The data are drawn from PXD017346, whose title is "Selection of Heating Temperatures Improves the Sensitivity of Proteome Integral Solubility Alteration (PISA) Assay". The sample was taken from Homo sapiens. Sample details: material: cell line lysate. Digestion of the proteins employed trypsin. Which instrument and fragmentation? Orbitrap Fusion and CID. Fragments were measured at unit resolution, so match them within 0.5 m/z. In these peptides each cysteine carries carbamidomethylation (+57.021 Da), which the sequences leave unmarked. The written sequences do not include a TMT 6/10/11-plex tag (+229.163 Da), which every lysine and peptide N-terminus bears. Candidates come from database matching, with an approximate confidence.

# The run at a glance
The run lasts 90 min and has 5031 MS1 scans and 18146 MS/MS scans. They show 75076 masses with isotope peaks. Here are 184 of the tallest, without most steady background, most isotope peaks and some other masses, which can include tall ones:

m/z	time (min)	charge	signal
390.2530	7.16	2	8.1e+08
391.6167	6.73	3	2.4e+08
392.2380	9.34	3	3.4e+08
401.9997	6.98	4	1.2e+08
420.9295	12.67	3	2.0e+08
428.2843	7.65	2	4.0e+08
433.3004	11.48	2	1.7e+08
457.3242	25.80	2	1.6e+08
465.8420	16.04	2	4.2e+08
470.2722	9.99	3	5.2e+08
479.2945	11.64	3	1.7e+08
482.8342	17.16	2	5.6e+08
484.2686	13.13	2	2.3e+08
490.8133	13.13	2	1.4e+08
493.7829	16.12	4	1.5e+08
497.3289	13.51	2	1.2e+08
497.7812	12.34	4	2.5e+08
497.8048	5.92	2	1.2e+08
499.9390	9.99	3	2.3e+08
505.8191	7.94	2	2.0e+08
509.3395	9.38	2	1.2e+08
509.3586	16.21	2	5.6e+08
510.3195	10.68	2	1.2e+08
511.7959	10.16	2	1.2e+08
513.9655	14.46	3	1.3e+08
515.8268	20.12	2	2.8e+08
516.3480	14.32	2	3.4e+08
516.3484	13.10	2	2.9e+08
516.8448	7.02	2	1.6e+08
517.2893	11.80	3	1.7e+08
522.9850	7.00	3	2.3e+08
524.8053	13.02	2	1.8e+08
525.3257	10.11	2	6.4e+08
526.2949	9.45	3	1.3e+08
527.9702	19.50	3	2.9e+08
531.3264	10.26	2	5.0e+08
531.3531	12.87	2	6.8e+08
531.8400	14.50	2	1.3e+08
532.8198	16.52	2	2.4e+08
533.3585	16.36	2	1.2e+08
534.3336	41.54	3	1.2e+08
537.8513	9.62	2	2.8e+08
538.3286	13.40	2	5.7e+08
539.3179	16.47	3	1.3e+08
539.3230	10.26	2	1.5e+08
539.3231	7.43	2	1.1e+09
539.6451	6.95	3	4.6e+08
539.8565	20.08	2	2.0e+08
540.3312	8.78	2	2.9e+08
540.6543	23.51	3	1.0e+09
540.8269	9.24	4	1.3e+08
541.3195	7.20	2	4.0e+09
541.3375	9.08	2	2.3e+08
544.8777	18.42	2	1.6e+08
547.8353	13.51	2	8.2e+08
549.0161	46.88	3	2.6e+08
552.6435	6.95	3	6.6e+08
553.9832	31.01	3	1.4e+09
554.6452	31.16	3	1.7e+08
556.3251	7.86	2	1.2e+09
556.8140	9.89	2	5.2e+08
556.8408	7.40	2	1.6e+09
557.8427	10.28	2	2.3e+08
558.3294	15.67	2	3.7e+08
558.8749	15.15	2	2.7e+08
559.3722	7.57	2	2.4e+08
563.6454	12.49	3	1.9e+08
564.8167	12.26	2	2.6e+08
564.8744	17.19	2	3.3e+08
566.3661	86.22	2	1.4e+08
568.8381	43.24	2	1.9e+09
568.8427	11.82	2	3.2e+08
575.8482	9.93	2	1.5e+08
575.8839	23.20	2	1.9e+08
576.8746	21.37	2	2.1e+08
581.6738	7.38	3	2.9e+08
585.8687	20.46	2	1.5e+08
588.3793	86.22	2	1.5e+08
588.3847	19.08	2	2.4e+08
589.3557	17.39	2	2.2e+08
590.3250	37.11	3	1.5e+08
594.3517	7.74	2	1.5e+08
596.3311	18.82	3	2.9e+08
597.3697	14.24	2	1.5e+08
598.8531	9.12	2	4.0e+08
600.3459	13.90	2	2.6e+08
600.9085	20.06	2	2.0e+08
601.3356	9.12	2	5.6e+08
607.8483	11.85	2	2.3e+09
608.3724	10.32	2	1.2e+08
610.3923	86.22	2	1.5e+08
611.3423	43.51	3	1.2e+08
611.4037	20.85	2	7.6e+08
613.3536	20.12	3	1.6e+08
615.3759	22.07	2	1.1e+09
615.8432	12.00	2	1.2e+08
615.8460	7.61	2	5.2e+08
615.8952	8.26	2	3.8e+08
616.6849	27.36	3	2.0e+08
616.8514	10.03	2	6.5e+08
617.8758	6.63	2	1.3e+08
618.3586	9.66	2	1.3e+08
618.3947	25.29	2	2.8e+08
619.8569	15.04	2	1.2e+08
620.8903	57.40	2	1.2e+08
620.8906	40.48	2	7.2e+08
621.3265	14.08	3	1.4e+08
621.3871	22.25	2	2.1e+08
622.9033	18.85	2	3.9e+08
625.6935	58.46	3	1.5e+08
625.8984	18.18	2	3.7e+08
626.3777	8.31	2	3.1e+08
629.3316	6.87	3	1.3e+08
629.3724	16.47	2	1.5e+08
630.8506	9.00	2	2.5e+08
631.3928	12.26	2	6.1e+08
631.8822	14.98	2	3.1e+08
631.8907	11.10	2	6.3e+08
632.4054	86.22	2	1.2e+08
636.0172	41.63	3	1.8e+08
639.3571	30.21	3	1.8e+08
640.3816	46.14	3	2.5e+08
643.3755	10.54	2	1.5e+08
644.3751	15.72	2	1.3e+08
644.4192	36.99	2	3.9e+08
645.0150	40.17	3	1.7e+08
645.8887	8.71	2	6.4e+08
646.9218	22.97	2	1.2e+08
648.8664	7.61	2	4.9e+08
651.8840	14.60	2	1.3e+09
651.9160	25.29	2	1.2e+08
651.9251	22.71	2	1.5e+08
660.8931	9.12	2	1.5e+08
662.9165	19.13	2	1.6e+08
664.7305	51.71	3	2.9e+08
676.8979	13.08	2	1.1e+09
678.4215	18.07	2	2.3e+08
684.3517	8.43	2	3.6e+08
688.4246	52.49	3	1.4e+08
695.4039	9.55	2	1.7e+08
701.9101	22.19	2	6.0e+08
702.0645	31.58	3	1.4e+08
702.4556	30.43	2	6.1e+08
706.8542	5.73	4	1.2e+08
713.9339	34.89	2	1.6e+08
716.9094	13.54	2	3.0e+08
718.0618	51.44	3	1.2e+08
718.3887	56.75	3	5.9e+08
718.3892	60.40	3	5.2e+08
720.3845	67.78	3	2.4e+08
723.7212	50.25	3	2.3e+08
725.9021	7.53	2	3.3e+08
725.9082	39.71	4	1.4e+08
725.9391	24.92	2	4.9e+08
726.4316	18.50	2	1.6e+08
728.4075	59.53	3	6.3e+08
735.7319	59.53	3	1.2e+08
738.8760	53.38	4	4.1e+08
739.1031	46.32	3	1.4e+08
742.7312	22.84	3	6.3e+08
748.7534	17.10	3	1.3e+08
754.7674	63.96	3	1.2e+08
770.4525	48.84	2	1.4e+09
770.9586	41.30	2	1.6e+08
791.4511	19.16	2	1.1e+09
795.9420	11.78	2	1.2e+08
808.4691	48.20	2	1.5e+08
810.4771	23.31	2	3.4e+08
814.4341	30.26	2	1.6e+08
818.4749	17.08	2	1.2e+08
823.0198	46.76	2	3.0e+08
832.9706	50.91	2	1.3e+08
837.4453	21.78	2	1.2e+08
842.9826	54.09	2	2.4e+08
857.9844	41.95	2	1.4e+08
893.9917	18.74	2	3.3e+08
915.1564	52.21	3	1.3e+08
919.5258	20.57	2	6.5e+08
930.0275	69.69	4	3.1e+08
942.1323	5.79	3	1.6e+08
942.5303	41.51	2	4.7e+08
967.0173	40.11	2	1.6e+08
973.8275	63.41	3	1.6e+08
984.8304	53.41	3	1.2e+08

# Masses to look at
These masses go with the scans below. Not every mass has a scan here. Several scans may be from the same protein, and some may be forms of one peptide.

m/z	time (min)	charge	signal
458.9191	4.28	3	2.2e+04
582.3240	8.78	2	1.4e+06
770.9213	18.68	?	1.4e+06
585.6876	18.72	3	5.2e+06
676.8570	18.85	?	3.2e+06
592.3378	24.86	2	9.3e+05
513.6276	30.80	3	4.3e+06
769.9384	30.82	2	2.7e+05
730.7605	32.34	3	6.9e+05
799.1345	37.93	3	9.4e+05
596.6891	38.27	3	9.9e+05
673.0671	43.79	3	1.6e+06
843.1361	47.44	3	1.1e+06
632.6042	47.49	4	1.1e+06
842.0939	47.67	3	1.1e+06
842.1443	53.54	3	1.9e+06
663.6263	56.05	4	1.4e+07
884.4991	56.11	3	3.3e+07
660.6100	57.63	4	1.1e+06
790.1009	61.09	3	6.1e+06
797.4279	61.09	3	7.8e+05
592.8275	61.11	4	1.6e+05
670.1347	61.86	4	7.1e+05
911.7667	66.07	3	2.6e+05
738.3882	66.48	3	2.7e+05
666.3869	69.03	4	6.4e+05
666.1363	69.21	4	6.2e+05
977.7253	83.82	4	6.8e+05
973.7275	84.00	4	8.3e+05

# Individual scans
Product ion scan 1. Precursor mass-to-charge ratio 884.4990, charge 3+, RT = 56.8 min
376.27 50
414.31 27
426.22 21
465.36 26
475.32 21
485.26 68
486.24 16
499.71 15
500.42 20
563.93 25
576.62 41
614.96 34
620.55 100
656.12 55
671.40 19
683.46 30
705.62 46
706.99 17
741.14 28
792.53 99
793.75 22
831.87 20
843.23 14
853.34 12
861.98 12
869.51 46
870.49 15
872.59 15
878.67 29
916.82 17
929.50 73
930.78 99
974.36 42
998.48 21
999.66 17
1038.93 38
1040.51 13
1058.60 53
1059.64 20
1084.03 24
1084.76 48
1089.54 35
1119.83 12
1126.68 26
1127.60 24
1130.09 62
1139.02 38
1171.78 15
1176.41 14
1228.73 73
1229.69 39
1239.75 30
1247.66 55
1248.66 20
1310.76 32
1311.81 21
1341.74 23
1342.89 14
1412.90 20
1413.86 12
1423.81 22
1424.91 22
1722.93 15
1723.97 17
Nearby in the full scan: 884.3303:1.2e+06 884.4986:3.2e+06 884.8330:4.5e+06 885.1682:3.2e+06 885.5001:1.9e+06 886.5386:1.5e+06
Ions assigned:
376.27 y1 +K
475.32 y2 +V
576.62 y3 +T
705.62 y4 +E
792.53 y5 +S
929.50 y6 +H
465.36 y6(2+)
1058.60 y7 +E
1171.78 y8 +L
1228.73 y9 +G
614.96 y9(2+)
1341.74 y10 +L
671.40 y10(2+)
1412.90 y11 +A
706.99 y11(2+)
1084.03 y17(2+)
1119.83 y18(2+) +A
1176.41 y19(2+) +L
414.31 b2 +AL
485.26 b3 +A
683.46 b5 +PT
869.51 b6 +W
998.48 b7 +E
1126.68 b8 +Q
563.93 b8(2+)
1239.75 b9 +L
620.55 b9(2+)
1310.76 b10 +A
656.12 b10(2+)
1423.81 b11 +L
741.14 b12(2+) +G
1722.93 b14 +LE
861.98 b14(2+)
930.78 b15(2+) +H
974.36 b16(2+) +S
1038.93 b17(2+) +E
1089.54 b18(2+) +T
1139.02 b19(2+) +V
1040.51 y7-H2O
878.67 p-H2O(3+)
486.24 b3 iso1
870.49 b6 iso1
999.66 b7 iso1
1059.64 y7 iso1
1127.60 b8 iso1
1229.69 y9 iso1
1311.81 b10 iso1
1342.89 y10 iso1
1413.86 y11 iso1
1424.91 b11 iso1
1723.97 b14 iso1
ID: ALAPTWEQLALGLEHSETVK [0.99]
Source protein: Thioredoxin domain-containing protein 5 (TXNDC5, Q8NBS9)

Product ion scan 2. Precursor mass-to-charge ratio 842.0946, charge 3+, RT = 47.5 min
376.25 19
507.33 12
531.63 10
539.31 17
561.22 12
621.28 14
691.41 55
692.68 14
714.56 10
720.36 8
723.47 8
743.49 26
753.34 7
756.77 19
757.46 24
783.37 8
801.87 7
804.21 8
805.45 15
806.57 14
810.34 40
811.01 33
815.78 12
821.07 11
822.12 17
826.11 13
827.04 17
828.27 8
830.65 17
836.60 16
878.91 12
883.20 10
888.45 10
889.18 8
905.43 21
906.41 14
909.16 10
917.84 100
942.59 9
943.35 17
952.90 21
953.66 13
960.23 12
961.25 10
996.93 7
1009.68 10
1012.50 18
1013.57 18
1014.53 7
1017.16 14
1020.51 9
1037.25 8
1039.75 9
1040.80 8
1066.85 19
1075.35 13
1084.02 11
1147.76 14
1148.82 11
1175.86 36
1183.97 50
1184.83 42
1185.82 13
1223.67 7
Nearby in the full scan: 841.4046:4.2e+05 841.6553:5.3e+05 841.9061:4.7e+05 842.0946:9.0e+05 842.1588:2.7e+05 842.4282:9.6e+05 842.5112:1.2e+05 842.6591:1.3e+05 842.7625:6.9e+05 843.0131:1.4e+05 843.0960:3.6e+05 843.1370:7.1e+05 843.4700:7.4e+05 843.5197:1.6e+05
Ions assigned:
376.25 y1 +K
507.33 y2 +M
691.41 y4 +AL
905.43 y6 +VD
1020.51 y7 +D
756.77 y11(2+)
1017.16 y15(2+)
621.28 b3 +YVE
720.36 b4 +V
1012.50 b6 +YE
753.34 b10(2+)
810.34 b11(2+) +D
917.84 b13(2+) +VD
1009.68 b15(2+) +AL
888.45 y6-NH3
952.90 b14(2+) or y14(2+)
906.41 y6 iso1
ID: YVEVYEINNEDVDALMK with a sodium ion in place of a proton (+21.982 Da); the site is not settled [0.90]
Source protein: G-rich sequence factor 1 (GRSF1, Q12849)

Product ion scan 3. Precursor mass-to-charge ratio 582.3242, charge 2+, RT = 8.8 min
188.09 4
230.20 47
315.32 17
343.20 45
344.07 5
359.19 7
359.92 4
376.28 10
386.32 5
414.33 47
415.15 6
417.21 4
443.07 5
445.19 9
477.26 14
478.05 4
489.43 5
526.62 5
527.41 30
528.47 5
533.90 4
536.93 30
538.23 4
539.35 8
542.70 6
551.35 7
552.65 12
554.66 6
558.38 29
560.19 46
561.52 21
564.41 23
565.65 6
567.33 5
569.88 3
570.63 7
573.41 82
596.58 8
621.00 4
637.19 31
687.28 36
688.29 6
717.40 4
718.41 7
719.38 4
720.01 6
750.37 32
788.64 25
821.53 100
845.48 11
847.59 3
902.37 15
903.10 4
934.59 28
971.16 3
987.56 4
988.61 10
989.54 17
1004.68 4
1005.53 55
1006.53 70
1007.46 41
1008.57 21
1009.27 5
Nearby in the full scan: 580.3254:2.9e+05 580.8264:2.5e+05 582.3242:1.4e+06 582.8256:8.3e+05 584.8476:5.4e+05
Ions assigned:
376.28 y4
477.26 y5 +T
637.19 y6 +C
750.37 y7 +I
821.53 y8 +A
343.20 b1 +L
414.33 b2 +A
527.41 b3 +I
687.28 b4 +C
788.64 b5 +T
845.48 b6 +G
902.37 b7 +G
989.54 b8 +S
359.19 y4-NH3
315.32 a1
386.32 a2
573.41 p-H2O(2+)
415.15 b2 iso1
528.47 b3 iso1
688.29 b4 iso1
ID: LAICTGGSR [0.99]
Source protein: WD repeat-containing protein WRAP73 (WRAP73, Q9P2S5)

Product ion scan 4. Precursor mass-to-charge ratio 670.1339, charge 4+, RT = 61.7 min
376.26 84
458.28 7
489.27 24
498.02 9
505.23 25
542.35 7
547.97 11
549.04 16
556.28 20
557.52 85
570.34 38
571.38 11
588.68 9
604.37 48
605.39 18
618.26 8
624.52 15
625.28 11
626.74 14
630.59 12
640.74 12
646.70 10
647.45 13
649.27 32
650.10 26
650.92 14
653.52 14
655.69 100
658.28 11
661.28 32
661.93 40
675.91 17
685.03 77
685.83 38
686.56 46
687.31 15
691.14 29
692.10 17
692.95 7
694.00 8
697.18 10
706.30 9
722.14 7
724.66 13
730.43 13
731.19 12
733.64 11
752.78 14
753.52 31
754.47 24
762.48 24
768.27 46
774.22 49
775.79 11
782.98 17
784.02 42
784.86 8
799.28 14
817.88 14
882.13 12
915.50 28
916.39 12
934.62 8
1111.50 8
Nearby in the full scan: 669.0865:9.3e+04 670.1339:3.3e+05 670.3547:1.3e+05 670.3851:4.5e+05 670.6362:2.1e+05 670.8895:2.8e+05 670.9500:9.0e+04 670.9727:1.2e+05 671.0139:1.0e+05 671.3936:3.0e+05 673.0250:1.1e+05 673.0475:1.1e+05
Ions assigned:
376.26 y1 +K
489.27 y2 +L
604.37 y3 +D
557.52 y8(2+)
655.69 y10(2+) +PV
691.14 y11(2+) +A
784.02 y12(2+) +W
882.13 y14(2+) +PV
570.34 b3 +NIL
915.50 b6 +PM(ox)T
458.28 b6(2+)
685.03 b10(2+)
733.64 b11(2+) +P
782.98 b12(2+) +V
675.91 b10-H2O(2+)
542.35 a3
1111.50 b8 or y18(2+)
571.38 b3 iso1
605.39 y3 iso1
916.39 b6 iso1
ID: NILPM(ox)TPVWAPVPNLNADLK [0.99]
Source protein: Protein transport protein Sec24B (SEC24B, O95487)

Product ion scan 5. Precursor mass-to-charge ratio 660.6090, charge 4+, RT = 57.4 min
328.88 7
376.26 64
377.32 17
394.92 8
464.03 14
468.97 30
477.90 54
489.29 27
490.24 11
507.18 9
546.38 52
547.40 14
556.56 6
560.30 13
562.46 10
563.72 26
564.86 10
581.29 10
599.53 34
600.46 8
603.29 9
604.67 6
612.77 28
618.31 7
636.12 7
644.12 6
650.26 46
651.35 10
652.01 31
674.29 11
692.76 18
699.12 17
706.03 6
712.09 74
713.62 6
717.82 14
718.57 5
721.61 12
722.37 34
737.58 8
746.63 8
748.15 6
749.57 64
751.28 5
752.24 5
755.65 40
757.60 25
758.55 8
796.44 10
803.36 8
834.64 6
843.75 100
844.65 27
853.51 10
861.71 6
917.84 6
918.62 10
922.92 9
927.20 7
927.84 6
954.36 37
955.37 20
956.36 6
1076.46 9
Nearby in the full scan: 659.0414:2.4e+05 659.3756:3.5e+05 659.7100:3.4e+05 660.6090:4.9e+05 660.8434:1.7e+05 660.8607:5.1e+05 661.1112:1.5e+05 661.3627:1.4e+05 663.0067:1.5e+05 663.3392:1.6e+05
Ions assigned:
376.26 y1 +K
546.38 y3 +GL
674.29 y4 +Q
599.53 y9(2+)
737.58 y11(2+) +YI
843.75 y13(2+) +PD
922.92 y15(2+) +GT
796.44 b5
853.51 b6 +G
954.36 b7 +T
477.90 b7(2+)
757.60 b12(2+)
834.64 y13-H2O(2+)
618.31 b4-H2O
489.29 b3 or y2
1076.46 y17(2+) or b18(2+)
377.32 y1 iso1
547.40 y3 iso1
955.37 b7 iso1
ID: ASTFCGTPDYIAPEILQGLK [0.99]
Source protein: Protein kinase C delta type (PRKCD, Q05655)

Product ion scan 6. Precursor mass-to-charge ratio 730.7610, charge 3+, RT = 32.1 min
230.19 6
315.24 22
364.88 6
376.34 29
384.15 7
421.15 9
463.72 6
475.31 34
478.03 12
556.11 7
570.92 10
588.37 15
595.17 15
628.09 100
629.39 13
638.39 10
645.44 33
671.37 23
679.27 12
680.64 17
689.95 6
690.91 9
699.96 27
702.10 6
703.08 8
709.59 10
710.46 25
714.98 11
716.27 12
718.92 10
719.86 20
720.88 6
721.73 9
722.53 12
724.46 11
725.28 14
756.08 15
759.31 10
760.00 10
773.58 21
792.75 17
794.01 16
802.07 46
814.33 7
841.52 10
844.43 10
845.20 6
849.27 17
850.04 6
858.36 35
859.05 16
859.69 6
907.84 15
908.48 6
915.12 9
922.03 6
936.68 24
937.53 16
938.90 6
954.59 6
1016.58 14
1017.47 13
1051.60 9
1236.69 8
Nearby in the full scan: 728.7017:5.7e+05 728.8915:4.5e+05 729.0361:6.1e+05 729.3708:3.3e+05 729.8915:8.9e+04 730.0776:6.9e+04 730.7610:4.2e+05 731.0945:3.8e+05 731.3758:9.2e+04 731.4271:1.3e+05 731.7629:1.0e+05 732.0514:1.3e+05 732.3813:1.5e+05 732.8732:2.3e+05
Ions assigned:
376.34 y1 +K
475.31 y2 +V
588.37 y3 +L
645.44 y4 +G
936.68 y7 +SGF
1051.60 y8 +D
1236.69 y10 +GQ
629.39 b3 +RQD
315.24 b3(2+)
364.88 b4(2+) +V
841.52 b5 +L
954.59 b6 +L
478.03 b6(2+)
628.09 b9(2+) +GQD
671.37 b10(2+) +S
699.96 b11(2+) +G
773.58 b12(2+) +F
802.07 b13(2+) +G
858.36 b14(2+) +L
908.48 b15(2+) +V
710.46 b4-H2O
690.91 b11-H2O(2+)
792.75 y5 or b13-H2O(2+)
937.53 y7 iso1
ID: RQDVLLGQDSGFGLVK [0.99]
Source protein: Protein Shroom3 (SHROOM3, Q8TF72)

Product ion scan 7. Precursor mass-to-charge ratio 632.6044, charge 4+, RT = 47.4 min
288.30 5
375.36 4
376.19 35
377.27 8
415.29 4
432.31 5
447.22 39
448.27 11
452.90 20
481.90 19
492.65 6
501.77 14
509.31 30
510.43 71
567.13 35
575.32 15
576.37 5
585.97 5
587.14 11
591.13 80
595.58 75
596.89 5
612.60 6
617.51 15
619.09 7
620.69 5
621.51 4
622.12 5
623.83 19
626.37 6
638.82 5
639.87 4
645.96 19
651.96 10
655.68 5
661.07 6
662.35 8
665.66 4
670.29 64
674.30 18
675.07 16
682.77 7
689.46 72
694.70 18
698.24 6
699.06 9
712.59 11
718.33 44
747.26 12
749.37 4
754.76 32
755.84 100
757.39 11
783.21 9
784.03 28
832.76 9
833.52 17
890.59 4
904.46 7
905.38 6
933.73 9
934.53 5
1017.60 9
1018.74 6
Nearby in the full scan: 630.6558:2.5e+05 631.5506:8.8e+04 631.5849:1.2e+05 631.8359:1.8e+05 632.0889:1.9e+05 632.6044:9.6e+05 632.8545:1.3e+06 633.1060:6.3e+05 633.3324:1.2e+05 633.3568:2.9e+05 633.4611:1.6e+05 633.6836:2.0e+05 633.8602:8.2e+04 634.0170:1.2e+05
Ions assigned:
376.19 y1 +K
447.22 y2 +A
575.32 y3 +Q
288.30 y3(2+)
662.35 y4 +S
749.37 y5 +S
432.31 y6(2+) +N
481.90 y7(2+) +V
510.43 y8(2+) +G
595.58 y10(2+) +GL
638.82 y11(2+) +S
674.30 y12(2+) +A
755.84 y13(2+) +Y
415.29 b2 +GQ
587.14 b4 +TA
757.39 b6 +LG
904.46 b7 +F
452.90 b7(2+)
1017.60 b8 +L
626.37 b10(2+) +YA
670.29 b11(2+) +S
754.76 b13(2+) +GL
783.21 b14(2+) +G
832.76 b15(2+) +V
933.73 b17(2+) +NS
617.51 b10-H2O(2+)
689.46 b12-H2O(2+)
377.27 y1 iso1
448.27 y2 iso1
576.37 y3 iso1
1018.74 b8 iso1
ID: GQTALGFLYASGLGVNSSQAK [0.99]
Source protein: Protein sel-1 homolog 1 (SEL1L, Q9UBV2)

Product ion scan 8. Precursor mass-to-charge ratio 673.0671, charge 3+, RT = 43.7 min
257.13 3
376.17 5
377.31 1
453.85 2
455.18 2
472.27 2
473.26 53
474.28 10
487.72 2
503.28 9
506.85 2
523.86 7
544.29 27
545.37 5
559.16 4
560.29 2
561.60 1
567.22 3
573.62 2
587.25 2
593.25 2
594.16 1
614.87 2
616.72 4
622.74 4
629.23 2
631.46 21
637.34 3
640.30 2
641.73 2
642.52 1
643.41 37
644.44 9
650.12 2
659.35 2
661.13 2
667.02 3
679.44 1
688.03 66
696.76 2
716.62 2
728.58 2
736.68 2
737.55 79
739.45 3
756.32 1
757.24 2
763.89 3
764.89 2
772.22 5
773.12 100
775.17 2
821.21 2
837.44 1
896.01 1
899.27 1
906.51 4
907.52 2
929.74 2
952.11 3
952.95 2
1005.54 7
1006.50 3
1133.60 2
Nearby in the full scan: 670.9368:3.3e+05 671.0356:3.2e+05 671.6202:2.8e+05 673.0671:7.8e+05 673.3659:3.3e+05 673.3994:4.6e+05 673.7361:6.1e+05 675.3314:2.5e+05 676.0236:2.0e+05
Ions assigned:
376.17 y1 +K
473.26 y2 +P
544.29 y3 +A
643.41 y4 +V
906.51 b6
1005.54 b7 +V
503.28 b7(2+)
1133.60 b8 +Q
567.22 b8(2+)
631.46 b9(2+) +Q
688.03 b10(2+) +I
737.55 b11(2+) +V
773.12 b12(2+) +A
739.45 y5-NH3
763.89 b12-H2O(2+)
377.31 y1 iso1
474.28 y2 iso1
545.37 y3 iso1
644.44 y4 iso1
907.52 b6 iso1
1006.50 b7 iso1
ID: SNVVNYVQQIVAPK [0.99]
Source protein: Aminopeptidase B (RNPEP, Q9H4A4)

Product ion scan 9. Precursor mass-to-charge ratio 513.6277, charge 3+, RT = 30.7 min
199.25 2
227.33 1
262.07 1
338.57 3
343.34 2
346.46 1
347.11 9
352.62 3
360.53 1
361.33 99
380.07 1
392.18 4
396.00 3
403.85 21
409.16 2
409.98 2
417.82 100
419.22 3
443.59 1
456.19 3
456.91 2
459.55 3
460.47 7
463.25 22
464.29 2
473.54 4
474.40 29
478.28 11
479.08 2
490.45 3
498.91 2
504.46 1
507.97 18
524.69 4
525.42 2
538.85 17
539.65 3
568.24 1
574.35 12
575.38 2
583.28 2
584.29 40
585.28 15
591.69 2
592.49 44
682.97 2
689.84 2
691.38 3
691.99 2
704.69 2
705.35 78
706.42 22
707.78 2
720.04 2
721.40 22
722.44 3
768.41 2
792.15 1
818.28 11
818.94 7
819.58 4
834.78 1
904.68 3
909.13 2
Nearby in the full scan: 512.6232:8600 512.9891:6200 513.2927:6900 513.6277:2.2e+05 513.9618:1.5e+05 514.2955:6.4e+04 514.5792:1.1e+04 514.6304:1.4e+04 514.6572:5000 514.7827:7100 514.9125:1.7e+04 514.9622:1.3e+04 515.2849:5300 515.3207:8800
Ions assigned:
392.18 y3 +CGR
463.25 y4 +A
592.49 y5 +E
705.35 y6 +L
818.28 y7 +L
478.28 y8(2+) +H
456.19 b2 +LL
584.29 b3 +Q
721.40 b4 +H
361.33 b4(2+)
417.82 b5(2+) +L
474.40 b6(2+) +L
538.85 b7(2+) +E
574.35 b8(2+) +A
507.97 p-H2O(3+)
464.29 y4 iso1
585.28 b3 iso1
706.42 y6 iso1
722.44 b4 iso1
ID: LLQHLLEACGR [0.99]
Source protein: Pyrroline-5-carboxylate reductase 3 (PYCR3, Q53H96)

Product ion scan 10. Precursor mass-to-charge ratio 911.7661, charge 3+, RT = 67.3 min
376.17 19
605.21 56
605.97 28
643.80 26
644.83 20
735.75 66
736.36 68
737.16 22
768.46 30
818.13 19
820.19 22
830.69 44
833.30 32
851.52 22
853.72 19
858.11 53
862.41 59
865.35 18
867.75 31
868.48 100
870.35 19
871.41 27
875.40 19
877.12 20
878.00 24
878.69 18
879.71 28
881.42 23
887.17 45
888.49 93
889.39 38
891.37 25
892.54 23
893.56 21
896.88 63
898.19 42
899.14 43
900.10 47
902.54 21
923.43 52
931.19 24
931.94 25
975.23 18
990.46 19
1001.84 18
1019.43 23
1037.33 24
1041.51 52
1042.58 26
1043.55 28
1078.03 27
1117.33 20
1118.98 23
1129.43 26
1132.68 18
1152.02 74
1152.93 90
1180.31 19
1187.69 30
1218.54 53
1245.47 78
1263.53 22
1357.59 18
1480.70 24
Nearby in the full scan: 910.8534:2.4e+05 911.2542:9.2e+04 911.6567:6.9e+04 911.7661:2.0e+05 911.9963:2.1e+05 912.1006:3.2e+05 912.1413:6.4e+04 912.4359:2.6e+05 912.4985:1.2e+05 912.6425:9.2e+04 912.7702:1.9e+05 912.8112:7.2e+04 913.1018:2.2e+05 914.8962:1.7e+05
Ions assigned:
888.49 y8
1019.43 y9 +M
1263.53 y11 +DE
1041.51 b6
1357.59 b9 +STQ
736.36 b10(2+) +I
858.11 b12(2+) +DE
923.43 b13(2+) +M
1152.02 b17(2+)
1187.69 b18(2+) +A
1245.47 b19(2+) +D
870.35 y8-H2O
871.41 y8-NH3
889.39 y8 iso1
1042.58 b6 iso1
ID: DIEQYYSTQIDEMPM(ox)NVADLI [0.90]
Source protein: Eukaryotic initiation factor 4A-III (EIF4A3, P38919)

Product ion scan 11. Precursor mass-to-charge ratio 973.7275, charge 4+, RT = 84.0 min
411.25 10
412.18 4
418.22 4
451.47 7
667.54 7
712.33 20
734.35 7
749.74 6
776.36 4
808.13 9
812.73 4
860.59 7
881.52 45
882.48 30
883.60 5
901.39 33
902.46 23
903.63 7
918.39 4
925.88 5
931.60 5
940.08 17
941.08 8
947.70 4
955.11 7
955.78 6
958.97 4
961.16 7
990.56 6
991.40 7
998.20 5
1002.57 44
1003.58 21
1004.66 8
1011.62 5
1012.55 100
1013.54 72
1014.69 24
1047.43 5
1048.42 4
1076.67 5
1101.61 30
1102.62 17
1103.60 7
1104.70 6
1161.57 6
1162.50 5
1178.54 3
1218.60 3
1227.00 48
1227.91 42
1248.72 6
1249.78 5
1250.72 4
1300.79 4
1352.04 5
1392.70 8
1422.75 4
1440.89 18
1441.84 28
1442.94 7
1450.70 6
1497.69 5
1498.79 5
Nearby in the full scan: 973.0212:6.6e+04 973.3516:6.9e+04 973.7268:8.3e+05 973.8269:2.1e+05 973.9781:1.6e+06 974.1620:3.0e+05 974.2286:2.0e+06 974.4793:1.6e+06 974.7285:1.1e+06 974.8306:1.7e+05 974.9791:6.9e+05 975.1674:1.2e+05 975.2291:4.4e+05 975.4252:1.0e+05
Ions assigned:
418.22 y4
901.39 y8
1002.57 y9 +T
1101.61 y10 +V
1248.72 y11 +F
860.59 y15(2+)
1047.43 y18(2+) +MEN
1227.00 y22(2+)
734.35 b4
881.52 b5 +F
1012.55 b6 +M
1422.75 b10-H2O
1440.89 y26(2+) or b10
882.48 b5 iso1
902.46 y8 iso1
1003.58 y9 iso1
1013.54 b6 iso1
1102.62 y10 iso1
1249.78 y11 iso1
ID: YDLLFMPPSFPFGGMENPCLTFVTPCLLAGDR [0.90]
Source protein: Aminopeptidase B (RNPEP, Q9H4A4)

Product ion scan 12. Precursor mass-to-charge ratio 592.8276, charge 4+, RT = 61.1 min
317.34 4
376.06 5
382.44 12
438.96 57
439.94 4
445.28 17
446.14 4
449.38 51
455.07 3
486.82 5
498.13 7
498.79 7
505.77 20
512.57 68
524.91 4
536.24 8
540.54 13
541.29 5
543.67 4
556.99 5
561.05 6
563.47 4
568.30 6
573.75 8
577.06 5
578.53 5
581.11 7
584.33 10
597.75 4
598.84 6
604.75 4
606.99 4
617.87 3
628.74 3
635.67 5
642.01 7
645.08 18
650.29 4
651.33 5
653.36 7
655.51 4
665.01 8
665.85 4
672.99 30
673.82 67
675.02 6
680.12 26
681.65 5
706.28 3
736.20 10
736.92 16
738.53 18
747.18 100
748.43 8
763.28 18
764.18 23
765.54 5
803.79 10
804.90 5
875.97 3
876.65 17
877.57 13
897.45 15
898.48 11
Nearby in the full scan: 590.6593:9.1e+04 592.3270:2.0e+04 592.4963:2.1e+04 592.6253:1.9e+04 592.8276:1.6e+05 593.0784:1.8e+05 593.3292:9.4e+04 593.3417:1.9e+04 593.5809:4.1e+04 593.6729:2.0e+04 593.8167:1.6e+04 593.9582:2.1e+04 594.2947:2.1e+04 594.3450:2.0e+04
Ions assigned:
317.34 y3 +AAR
445.28 y4 +Q
897.45 y8
449.38 y8(2+)
505.77 y9(2+) +L
645.08 y11(2+) +DY
673.82 y12(2+) +G
747.18 y13(2+) +F
803.79 y14(2+) +L
650.29 b4
763.28 b5 +L
382.44 b5(2+)
876.65 b6 +L
438.96 b6(2+)
512.57 b7(2+) +F
680.12 b10(2+) +GDY
446.14 y4 iso1
ID: VSYALLFGDYLPQNIQAAR [0.99]
Source protein: Protein sel-1 homolog 1 (SEL1L, Q9UBV2)

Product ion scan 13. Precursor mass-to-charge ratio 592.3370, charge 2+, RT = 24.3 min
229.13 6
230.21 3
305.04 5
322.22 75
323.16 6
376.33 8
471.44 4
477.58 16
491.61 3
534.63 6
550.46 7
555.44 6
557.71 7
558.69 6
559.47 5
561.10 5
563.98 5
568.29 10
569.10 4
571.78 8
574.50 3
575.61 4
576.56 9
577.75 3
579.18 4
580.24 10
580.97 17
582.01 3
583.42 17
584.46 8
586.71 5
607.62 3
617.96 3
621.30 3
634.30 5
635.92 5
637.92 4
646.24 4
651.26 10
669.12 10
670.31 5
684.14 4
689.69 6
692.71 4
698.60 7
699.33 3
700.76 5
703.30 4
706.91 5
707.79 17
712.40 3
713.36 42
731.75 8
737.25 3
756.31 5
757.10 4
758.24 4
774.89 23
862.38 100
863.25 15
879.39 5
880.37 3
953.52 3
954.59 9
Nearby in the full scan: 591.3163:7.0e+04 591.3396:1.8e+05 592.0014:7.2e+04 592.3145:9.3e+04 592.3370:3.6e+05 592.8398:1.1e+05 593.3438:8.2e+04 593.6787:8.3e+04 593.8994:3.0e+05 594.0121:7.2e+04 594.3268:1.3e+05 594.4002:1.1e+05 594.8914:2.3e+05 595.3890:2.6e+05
Ions assigned:
322.22 y2 +FR
713.36 y5 +YID
471.44 b2 +QL
634.30 b3 +Y
862.38 b5 +ID
583.42 p-H2O(2+)
863.25 b5 iso1
ID: QLYIDFR [0.70]
Source protein: Transforming growth factor beta-1 proprotein (TGFB1, P01137), if the peptide is right

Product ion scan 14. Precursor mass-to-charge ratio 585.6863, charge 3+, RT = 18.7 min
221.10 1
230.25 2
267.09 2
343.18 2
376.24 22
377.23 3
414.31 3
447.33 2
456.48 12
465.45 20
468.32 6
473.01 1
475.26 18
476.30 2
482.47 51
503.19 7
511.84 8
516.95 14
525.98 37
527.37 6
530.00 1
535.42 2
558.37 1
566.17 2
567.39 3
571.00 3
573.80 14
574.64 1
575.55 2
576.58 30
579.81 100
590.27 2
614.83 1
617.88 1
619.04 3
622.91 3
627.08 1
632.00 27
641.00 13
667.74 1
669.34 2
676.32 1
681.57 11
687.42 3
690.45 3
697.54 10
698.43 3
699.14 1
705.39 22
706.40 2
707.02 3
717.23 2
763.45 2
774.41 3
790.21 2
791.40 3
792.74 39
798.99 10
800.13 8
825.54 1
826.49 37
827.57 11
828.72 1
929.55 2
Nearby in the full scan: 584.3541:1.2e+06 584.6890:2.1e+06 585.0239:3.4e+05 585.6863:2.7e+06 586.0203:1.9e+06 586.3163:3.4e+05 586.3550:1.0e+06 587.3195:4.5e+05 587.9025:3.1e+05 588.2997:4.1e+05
Relative to scan 1, the neutral mass is about 896.44 Da lighter. Recurring here: scan 1's y1, y2, y4, y6, y6(2+) and y11(2+). Moved by the same mass, divided by the ion's charge: scan 1's b10 to 414.31 (b2 here), b11 to 527.37 (b3 here), b14 to 826.49 (b6 here), b15(2+) to 482.47 (b7(2+) here), b16(2+) to 525.98 (b8(2+) here).
Ions assigned:
376.24 y1 +K
475.26 y2 +V
705.39 y4 +ET
929.55 y6 +HS
465.45 y6(2+)
707.02 y11(2+)
414.31 b2 +LA
527.37 b3 +L
697.54 b5 +GL
826.49 b6 +E
482.47 b7(2+) +H
525.98 b8(2+) +S
590.27 b9(2+) +E
641.00 b10(2+) +T
690.45 b11(2+) +V
687.42 y4-H2O
774.41 y5-H2O
456.48 y6-H2O(2+)
516.95 b8-H2O(2+)
632.00 b10-H2O(2+)
681.57 b11-H2O(2+)
579.81 p-H2O(3+)
377.23 y1 iso1
476.30 y2 iso1
698.43 b5 iso1
706.40 y4 iso1
827.57 b6 iso1
ID: LALGLEHSETVK [0.99]
Source protein: Thioredoxin domain-containing protein 5 (TXNDC5, Q8NBS9)

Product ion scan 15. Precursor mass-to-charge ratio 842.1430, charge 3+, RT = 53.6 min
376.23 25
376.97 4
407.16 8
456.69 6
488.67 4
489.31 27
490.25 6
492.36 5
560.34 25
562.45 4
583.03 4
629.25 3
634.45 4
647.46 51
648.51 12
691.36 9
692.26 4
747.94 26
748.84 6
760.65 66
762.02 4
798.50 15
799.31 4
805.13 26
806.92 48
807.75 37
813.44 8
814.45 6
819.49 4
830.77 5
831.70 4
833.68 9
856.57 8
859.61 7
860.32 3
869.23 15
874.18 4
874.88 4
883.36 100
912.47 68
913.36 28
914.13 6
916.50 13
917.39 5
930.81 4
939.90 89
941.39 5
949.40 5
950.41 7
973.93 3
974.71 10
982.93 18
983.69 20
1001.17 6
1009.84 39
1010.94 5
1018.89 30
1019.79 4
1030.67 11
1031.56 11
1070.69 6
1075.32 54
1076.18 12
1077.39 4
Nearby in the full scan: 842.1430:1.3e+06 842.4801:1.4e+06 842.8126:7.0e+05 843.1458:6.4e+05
Ions assigned:
376.23 y1 +K
489.31 y2 +L
560.34 y3 +A
647.46 y4 +S
760.65 y5 +I
859.61 y6 +V
916.50 y7 +G
1030.67 y8 +N
806.92 y13(2+)
856.57 y14(2+) +V
492.36 b2 +FD
813.44 b5 +HAL
912.47 b6 +V
634.45 b9(2+) +PEE
691.36 b10(2+) +N
747.94 b11(2+) +I
805.13 b12(2+) +N
833.68 b13(2+) +G
883.36 b14(2+) +V
939.90 b15(2+) +I
982.93 b16(2+) +S
1018.89 b17(2+) +A
1075.32 b18(2+) +L
490.25 y2 iso1
648.51 y4 iso1
913.36 b6 iso1
917.39 y7 iso1
ID: FDHALVPEENINGVISALK [0.99]
Source protein: Cytosolic arginine sensor for mTORC1 subunit 2 (CASTOR2, A6NHX0)

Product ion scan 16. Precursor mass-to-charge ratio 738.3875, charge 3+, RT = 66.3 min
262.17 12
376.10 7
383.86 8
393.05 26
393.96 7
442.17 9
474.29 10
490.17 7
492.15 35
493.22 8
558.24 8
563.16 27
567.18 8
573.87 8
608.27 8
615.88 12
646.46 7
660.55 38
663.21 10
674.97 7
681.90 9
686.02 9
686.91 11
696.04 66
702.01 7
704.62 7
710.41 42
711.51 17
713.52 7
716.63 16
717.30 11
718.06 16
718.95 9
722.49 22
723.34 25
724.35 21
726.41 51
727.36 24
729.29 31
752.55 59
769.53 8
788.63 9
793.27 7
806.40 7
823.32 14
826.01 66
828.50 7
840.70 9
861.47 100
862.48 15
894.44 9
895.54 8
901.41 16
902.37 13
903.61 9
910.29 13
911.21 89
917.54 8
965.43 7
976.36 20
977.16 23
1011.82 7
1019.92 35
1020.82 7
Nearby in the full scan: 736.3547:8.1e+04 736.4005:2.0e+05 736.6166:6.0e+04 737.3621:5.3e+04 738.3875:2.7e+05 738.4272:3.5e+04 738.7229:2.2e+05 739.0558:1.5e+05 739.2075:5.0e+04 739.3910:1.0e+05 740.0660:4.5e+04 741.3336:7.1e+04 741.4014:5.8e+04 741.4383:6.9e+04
Ions assigned:
262.17 y2 +SR
393.05 y3 +M
492.15 y4 +V
563.16 y5 +A
710.41 y6 +F
823.32 y7 +I
894.44 y8 +A
965.43 y9 +A
901.41 b7
567.18 b9(2+) +MT
660.55 b11(2+) +DA
696.04 b12(2+) +A
752.55 b13(2+) +I
826.01 b14(2+) +F
861.47 b15(2+) +A
911.21 b16(2+) +V
976.36 b17(2+) +M
1019.92 b18(2+) +S
376.10 y3-NH3
806.40 y7-NH3
558.24 b9-H2O(2+)
615.88 b10-H2O(2+)
686.91 b12-H2O(2+)
474.29 y9-H2O(2+) or y4-H2O
393.96 y3 iso1
493.22 y4 iso1
711.51 y6 iso1
ID: AGIETTVMTDAAIFAVMSR [0.90]
Source protein: Translation initiation factor eIF2B subunit beta (EIF2B2, P49770)

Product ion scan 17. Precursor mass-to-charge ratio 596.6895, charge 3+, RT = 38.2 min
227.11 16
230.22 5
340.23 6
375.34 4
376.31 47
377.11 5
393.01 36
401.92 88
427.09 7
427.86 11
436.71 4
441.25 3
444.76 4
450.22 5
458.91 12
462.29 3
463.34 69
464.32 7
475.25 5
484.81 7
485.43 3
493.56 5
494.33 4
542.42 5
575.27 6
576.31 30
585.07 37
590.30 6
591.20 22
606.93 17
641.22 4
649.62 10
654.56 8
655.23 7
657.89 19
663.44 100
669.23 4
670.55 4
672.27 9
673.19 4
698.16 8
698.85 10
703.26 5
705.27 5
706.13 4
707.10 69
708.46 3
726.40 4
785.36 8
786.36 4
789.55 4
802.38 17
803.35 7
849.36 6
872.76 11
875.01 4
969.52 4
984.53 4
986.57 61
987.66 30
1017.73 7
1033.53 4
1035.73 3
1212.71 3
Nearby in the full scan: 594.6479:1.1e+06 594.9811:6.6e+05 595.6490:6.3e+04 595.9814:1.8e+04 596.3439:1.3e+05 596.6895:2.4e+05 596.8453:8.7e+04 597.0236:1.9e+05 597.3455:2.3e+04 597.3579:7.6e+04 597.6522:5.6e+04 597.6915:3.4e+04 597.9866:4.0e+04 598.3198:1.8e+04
Ions assigned:
376.31 y1 +K
463.34 y2 +S
576.31 y3 +I
705.27 y4 +E
802.38 y5 +P
401.92 y5(2+)
458.91 y6(2+) +N
672.27 b4
785.36 b5 +L
436.71 b6(2+) +S
986.57 b7 +N
542.42 b8(2+) +P
1212.71 b9 +E
606.93 b9(2+)
663.44 b10(2+) +I
707.10 b11(2+) +S
657.89 y10-H2O(2+)
427.86 b6-H2O(2+)
654.56 b10-H2O(2+) or b4-H2O
377.11 y1 iso1
464.32 y2 iso1
673.19 b4 iso1
786.36 b5 iso1
803.35 y5 iso1
987.66 b7 iso1
ID: LLSELSNPEISK [0.99]
Source protein: DmX-like protein 1 (DMXL1, Q9Y485)

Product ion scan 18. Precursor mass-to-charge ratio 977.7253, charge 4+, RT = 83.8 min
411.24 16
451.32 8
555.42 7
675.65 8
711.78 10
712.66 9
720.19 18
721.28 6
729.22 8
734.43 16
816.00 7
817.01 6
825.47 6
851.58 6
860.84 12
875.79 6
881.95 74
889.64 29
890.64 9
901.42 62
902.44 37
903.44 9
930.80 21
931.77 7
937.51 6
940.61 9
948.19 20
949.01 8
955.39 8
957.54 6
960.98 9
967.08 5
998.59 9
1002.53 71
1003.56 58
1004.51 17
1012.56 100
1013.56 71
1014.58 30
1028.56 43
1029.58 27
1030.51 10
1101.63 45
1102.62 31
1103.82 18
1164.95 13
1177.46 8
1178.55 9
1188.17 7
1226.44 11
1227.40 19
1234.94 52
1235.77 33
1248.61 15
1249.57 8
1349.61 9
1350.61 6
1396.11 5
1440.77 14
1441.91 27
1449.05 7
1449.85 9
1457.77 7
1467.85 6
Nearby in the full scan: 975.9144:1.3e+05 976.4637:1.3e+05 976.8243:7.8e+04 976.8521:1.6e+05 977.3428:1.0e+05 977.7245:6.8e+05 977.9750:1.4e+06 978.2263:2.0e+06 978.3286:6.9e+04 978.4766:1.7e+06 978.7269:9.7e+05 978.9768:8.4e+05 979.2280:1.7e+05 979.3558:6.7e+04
Compared with scan 11, this peptide measures about 15.99 Da heavier. The peaks in common include that scan's b4, b6, y8, y9, y10 and y11. Moved by the same mass, divided by the ion's charge: that scan's y22(2+) to 1234.94.
Ions assigned:
901.42 y8
451.32 y8(2+)
1002.53 y9 +T
1101.63 y10 +V
1248.61 y11 +F
1349.61 y12 +T
675.65 y12(2+)
1234.94 y22(2+)
734.43 b4
1012.56 b6 +FM
555.42 b7(2+) +P
1440.77 b10 +PSF
902.44 y8 iso1
1013.56 b6 iso1
1102.62 y10 iso1
1249.57 y11 iso1
1350.61 y12 iso1
ID: YDLLFMPPSFPFGGM(ox)ENPCLTFVTPCLLAGDR [0.85]; alternatively YDLLFM(ox)PPSFPFGGMENPCLTFVTPCLLAGDR [0.05]
Source protein: Aminopeptidase B (RNPEP, Q9H4A4)

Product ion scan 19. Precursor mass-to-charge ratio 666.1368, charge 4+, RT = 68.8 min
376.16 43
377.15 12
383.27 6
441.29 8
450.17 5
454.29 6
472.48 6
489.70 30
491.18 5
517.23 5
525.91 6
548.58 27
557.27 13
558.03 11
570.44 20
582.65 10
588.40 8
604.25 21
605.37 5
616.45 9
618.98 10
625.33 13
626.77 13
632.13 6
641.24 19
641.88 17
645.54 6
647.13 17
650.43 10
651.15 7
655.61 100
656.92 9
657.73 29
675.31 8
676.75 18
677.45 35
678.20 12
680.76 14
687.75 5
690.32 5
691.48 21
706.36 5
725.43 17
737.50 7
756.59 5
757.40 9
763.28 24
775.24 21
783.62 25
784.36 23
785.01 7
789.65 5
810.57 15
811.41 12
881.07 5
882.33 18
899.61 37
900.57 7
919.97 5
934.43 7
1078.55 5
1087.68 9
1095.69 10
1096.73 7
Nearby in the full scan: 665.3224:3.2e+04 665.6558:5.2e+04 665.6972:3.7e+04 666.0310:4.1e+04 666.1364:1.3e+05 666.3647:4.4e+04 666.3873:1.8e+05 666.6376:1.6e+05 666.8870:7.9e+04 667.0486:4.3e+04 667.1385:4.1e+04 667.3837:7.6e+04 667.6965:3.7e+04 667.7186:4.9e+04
Compared with scan 4, the neutral mass is about 15.99 Da lighter. Shared peaks include that scan's b3, y1, y3, y10(2+), y12(2+) and y14(2+). Shifted by that mass, divided by the ion's charge: that scan's b6 to 899.61, b11(2+) to 725.43.
Ions assigned:
376.16 y1 +K
604.25 y3 +DL
675.31 y4 +A
789.65 y5 +N
655.61 y10(2+)
784.36 y12(2+) +WA
882.33 y14(2+) +PV
570.44 b3 +NIL
899.61 b6 +PMT
1095.69 b8 +PV
725.43 b11(2+) +WAP
472.48 y2-NH3
650.43 b4-NH3
775.24 b12(2+) or y12-H2O(2+)
377.15 y1 iso1
605.37 y3 iso1
900.57 b6 iso1
ID: NILPMTPVWAPVPNLNADLK [0.99]
Source protein: Protein transport protein Sec24B (SEC24B, O95487)

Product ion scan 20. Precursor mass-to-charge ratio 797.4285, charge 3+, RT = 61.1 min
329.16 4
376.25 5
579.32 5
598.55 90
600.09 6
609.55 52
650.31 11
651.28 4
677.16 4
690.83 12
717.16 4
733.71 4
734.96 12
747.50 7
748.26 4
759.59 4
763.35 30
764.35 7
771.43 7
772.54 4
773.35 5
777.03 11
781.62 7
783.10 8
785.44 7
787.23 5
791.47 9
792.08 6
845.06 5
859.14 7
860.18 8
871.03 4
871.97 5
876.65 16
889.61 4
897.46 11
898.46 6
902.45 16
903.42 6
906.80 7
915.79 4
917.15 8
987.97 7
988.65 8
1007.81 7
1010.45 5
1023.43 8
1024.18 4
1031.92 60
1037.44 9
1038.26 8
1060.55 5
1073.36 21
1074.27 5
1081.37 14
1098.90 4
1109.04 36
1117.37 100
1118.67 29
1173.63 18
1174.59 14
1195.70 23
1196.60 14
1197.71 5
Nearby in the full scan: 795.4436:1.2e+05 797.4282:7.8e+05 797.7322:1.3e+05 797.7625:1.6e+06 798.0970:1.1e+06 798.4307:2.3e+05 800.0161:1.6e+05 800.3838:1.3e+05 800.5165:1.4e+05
Relative to scan 12, this peptide measures about 21.98 Da heavier. The peaks in common include that scan's b4, b5 and y8. Moved by the same mass, divided by the ion's charge: that scan's b10(2+) to 690.83.
Ions assigned:
897.46 y8
1010.45 y9 +L
1173.63 y10 +Y
871.03 y15(2+)
987.97 y17(2+) +YA
1031.92 y18(2+) +S
329.16 b1 +V
579.32 b3 +SY
650.31 b4 +A
763.35 b5 +L
609.55 b9(2+)
690.83 b10(2+) +Y
747.50 b11(2+) +L
1037.44 b16(2+)
1073.36 b17(2+) +A
1109.04 b18(2+) +A
1023.43 b7 or y18-NH3(2+)
791.47 p-H2O(3+)
651.28 b4 iso1
764.35 b5 iso1
898.46 y8 iso1
1174.59 y10 iso1
ID: VSYALLFGDYLPQNIQAAR with a sodium ion in place of a proton (+21.982 Da) (unlocalised) [0.90]
Source protein: Protein sel-1 homolog 1 (SEL1L, Q9UBV2)

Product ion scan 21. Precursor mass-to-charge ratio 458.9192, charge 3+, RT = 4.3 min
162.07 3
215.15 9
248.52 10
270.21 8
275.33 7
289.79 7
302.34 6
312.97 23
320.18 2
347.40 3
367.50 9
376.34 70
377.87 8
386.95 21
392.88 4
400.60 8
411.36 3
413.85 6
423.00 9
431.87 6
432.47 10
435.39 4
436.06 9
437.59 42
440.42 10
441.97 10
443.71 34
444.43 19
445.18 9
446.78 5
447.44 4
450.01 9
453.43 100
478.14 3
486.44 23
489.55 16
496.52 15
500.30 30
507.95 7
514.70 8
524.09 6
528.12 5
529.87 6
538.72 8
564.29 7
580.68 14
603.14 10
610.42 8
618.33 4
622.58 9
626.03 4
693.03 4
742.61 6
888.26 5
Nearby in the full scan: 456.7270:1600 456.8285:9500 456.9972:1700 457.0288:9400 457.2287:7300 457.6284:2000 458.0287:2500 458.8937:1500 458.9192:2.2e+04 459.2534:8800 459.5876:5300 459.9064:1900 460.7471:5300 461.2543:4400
Ions assigned:
376.34 y1 +K
489.55 y2 +I
302.34 y3(2+) +N
440.42 y5(2+) +EM(ox)
367.50 b1 +H
496.52 b2 +E
386.95 b4(2+) +EM(ox)
443.71 b5(2+) +N
500.30 b6(2+) +I
377.87 b4-H2O(2+)
ID: HEEM(ox)NIK [0.95]
Source protein: UDP-glucose:glycoprotein glucosyltransferase 2 (UGGT2, Q9NYU1)

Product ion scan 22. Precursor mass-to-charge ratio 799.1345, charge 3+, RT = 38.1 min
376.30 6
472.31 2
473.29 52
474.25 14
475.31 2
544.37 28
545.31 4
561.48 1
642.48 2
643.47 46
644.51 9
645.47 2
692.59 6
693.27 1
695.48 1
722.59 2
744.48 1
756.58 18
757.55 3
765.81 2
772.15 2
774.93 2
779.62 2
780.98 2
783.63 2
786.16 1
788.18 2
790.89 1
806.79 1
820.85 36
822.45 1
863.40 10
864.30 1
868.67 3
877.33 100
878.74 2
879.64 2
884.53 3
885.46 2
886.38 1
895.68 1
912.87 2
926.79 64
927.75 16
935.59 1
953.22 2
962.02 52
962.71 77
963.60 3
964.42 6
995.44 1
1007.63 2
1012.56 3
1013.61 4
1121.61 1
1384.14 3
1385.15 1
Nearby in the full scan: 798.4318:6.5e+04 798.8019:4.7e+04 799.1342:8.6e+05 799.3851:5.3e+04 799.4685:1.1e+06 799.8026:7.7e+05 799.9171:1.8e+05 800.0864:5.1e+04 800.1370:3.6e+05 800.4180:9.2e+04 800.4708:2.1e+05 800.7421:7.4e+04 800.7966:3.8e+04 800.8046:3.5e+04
Relative to scan 8, the neutral mass is about 378.20 Da heavier. Recurring here: that scan's y1, y2, y3 and y4. Shifted by that mass, divided by the ion's charge: scan 8's b7(2+) to 692.59 (b10(2+) here), b9(2+) to 820.85 (b12(2+) here), b10(2+) to 877.33 (b13(2+) here), b11(2+) to 926.79 (b14(2+) here), b12(2+) to 962.02 (b15(2+) here).
Ions assigned:
376.30 y1 +K
473.29 y2 +P
544.37 y3 +A
643.47 y4 +V
884.53 y6 +QI
1012.56 y7 +Q
692.59 b10(2+)
820.85 b12(2+) +QQ
877.33 b13(2+) +I
926.79 b14(2+) +V
962.02 b15(2+) +A
756.58 y5 or b11(2+)
474.25 y2 iso1
545.31 y3 iso1
644.51 y4 iso1
ID: QLHSNVVNYVQQIVAPK [0.99]
Source protein: Aminopeptidase B (RNPEP, Q9H4A4)

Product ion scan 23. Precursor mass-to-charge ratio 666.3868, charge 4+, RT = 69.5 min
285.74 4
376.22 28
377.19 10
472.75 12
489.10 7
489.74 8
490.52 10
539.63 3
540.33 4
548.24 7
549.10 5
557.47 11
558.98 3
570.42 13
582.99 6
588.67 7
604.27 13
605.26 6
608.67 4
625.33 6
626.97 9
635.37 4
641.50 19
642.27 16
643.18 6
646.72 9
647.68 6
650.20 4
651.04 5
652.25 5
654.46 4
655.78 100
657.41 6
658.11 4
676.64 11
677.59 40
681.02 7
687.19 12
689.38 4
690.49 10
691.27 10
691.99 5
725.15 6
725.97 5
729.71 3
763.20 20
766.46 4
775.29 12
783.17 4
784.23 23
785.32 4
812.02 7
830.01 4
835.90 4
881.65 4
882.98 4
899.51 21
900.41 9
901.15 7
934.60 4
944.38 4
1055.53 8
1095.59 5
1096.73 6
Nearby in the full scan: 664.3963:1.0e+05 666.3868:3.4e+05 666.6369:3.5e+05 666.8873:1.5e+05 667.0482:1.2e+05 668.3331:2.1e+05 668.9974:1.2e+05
Ions assigned:
376.22 y1 +K
604.27 y3 +DL
557.47 y8(2+)
655.78 y10(2+) +PV
784.23 y12(2+) +WA
570.42 b3 +NIL
899.51 b6 +PMT
641.50 b9(2+) +PVW
657.41 y4-H2O
377.19 y1 iso1
605.26 y3 iso1
900.41 b6 iso1
ID: NILPMTPVWAPVPNLNADLK at M+1 [0.90]
Source protein: Protein transport protein Sec24B (SEC24B, O95487)

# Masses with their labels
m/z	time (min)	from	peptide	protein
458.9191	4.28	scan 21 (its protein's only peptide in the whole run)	HEEM(ox)NIK	UGGT2 (rests on one peptide)
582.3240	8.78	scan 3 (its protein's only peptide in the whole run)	LAICTGGSR	WRAP73 (rests on one peptide)
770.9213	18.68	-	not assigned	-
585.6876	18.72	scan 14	LALGLEHSETVK	TXNDC5
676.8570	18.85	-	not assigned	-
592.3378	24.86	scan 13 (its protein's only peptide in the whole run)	QLYIDFR (uncertain)	TGFB1, if the peptide is right (rests on one peptide)
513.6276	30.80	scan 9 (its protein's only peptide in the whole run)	LLQHLLEACGR	PYCR3 (rests on one peptide)
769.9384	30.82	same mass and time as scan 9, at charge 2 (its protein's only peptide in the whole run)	LLQHLLEACGR	PYCR3 (rests on one peptide)
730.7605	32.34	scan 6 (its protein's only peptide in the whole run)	RQDVLLGQDSGFGLVK	SHROOM3 (rests on one peptide)
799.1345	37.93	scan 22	QLHSNVVNYVQQIVAPK	RNPEP
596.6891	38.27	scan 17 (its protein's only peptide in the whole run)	LLSELSNPEISK	DMXL1 (rests on one peptide)
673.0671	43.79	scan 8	SNVVNYVQQIVAPK	RNPEP
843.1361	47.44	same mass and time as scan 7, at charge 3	GQTALGFLYASGLGVNSSQAK	SEL1L
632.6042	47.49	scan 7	GQTALGFLYASGLGVNSSQAK	SEL1L
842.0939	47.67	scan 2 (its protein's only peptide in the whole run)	YVEVYEINNEDVDALMK with a sodium ion in place of a proton (+21.982 Da); the site is not settled	GRSF1 (rests on one peptide)
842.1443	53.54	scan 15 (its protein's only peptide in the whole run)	FDHALVPEENINGVISALK	CASTOR2 (rests on one peptide)
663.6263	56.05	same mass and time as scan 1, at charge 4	ALAPTWEQLALGLEHSETVK	TXNDC5
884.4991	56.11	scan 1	ALAPTWEQLALGLEHSETVK	TXNDC5
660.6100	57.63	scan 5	ASTFCGTPDYIAPEILQGLK	PRKCD
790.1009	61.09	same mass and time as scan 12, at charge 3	VSYALLFGDYLPQNIQAAR	SEL1L
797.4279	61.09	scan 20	VSYALLFGDYLPQNIQAAR plus a sodium ion in place of a proton (+21.982 Da), site not determined	SEL1L
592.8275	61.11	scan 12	VSYALLFGDYLPQNIQAAR	SEL1L
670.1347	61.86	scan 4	NILPM(ox)TPVWAPVPNLNADLK	SEC24B
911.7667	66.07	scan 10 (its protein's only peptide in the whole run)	DIEQYYSTQIDEMPM(ox)NVADLI	EIF4A3 (rests on one peptide)
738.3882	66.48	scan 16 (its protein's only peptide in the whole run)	AGIETTVMTDAAIFAVMSR	EIF2B2 (rests on one peptide)
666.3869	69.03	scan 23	NILPMTPVWAPVPNLNADLK at M+1	SEC24B
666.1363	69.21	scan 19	NILPMTPVWAPVPNLNADLK	SEC24B
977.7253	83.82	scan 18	YDLLFMPPSFPFGGM(ox)ENPCLTFVTPCLLAGDR (site uncertain)	RNPEP
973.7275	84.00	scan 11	YDLLFMPPSFPFGGMENPCLTFVTPCLLAGDR	RNPEP

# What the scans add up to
- Scans 1 and 14: 2 peptides of Thioredoxin domain-containing protein 5 (TXNDC5, Q8NBS9). These scans cover residues 222-241 of its 432 residues.
- Scans 7, 12 and 20: 2 peptides of Protein sel-1 homolog 1 (SEL1L, Q9UBV2). These scans cover residues 225-243 and 257-277 of its 794 residues.
- Scans 8, 11, 18 and 22: 3 peptides of Aminopeptidase B (RNPEP, Q9H4A4). These scans cover residues 286-317 and 632-648 of its 650 residues.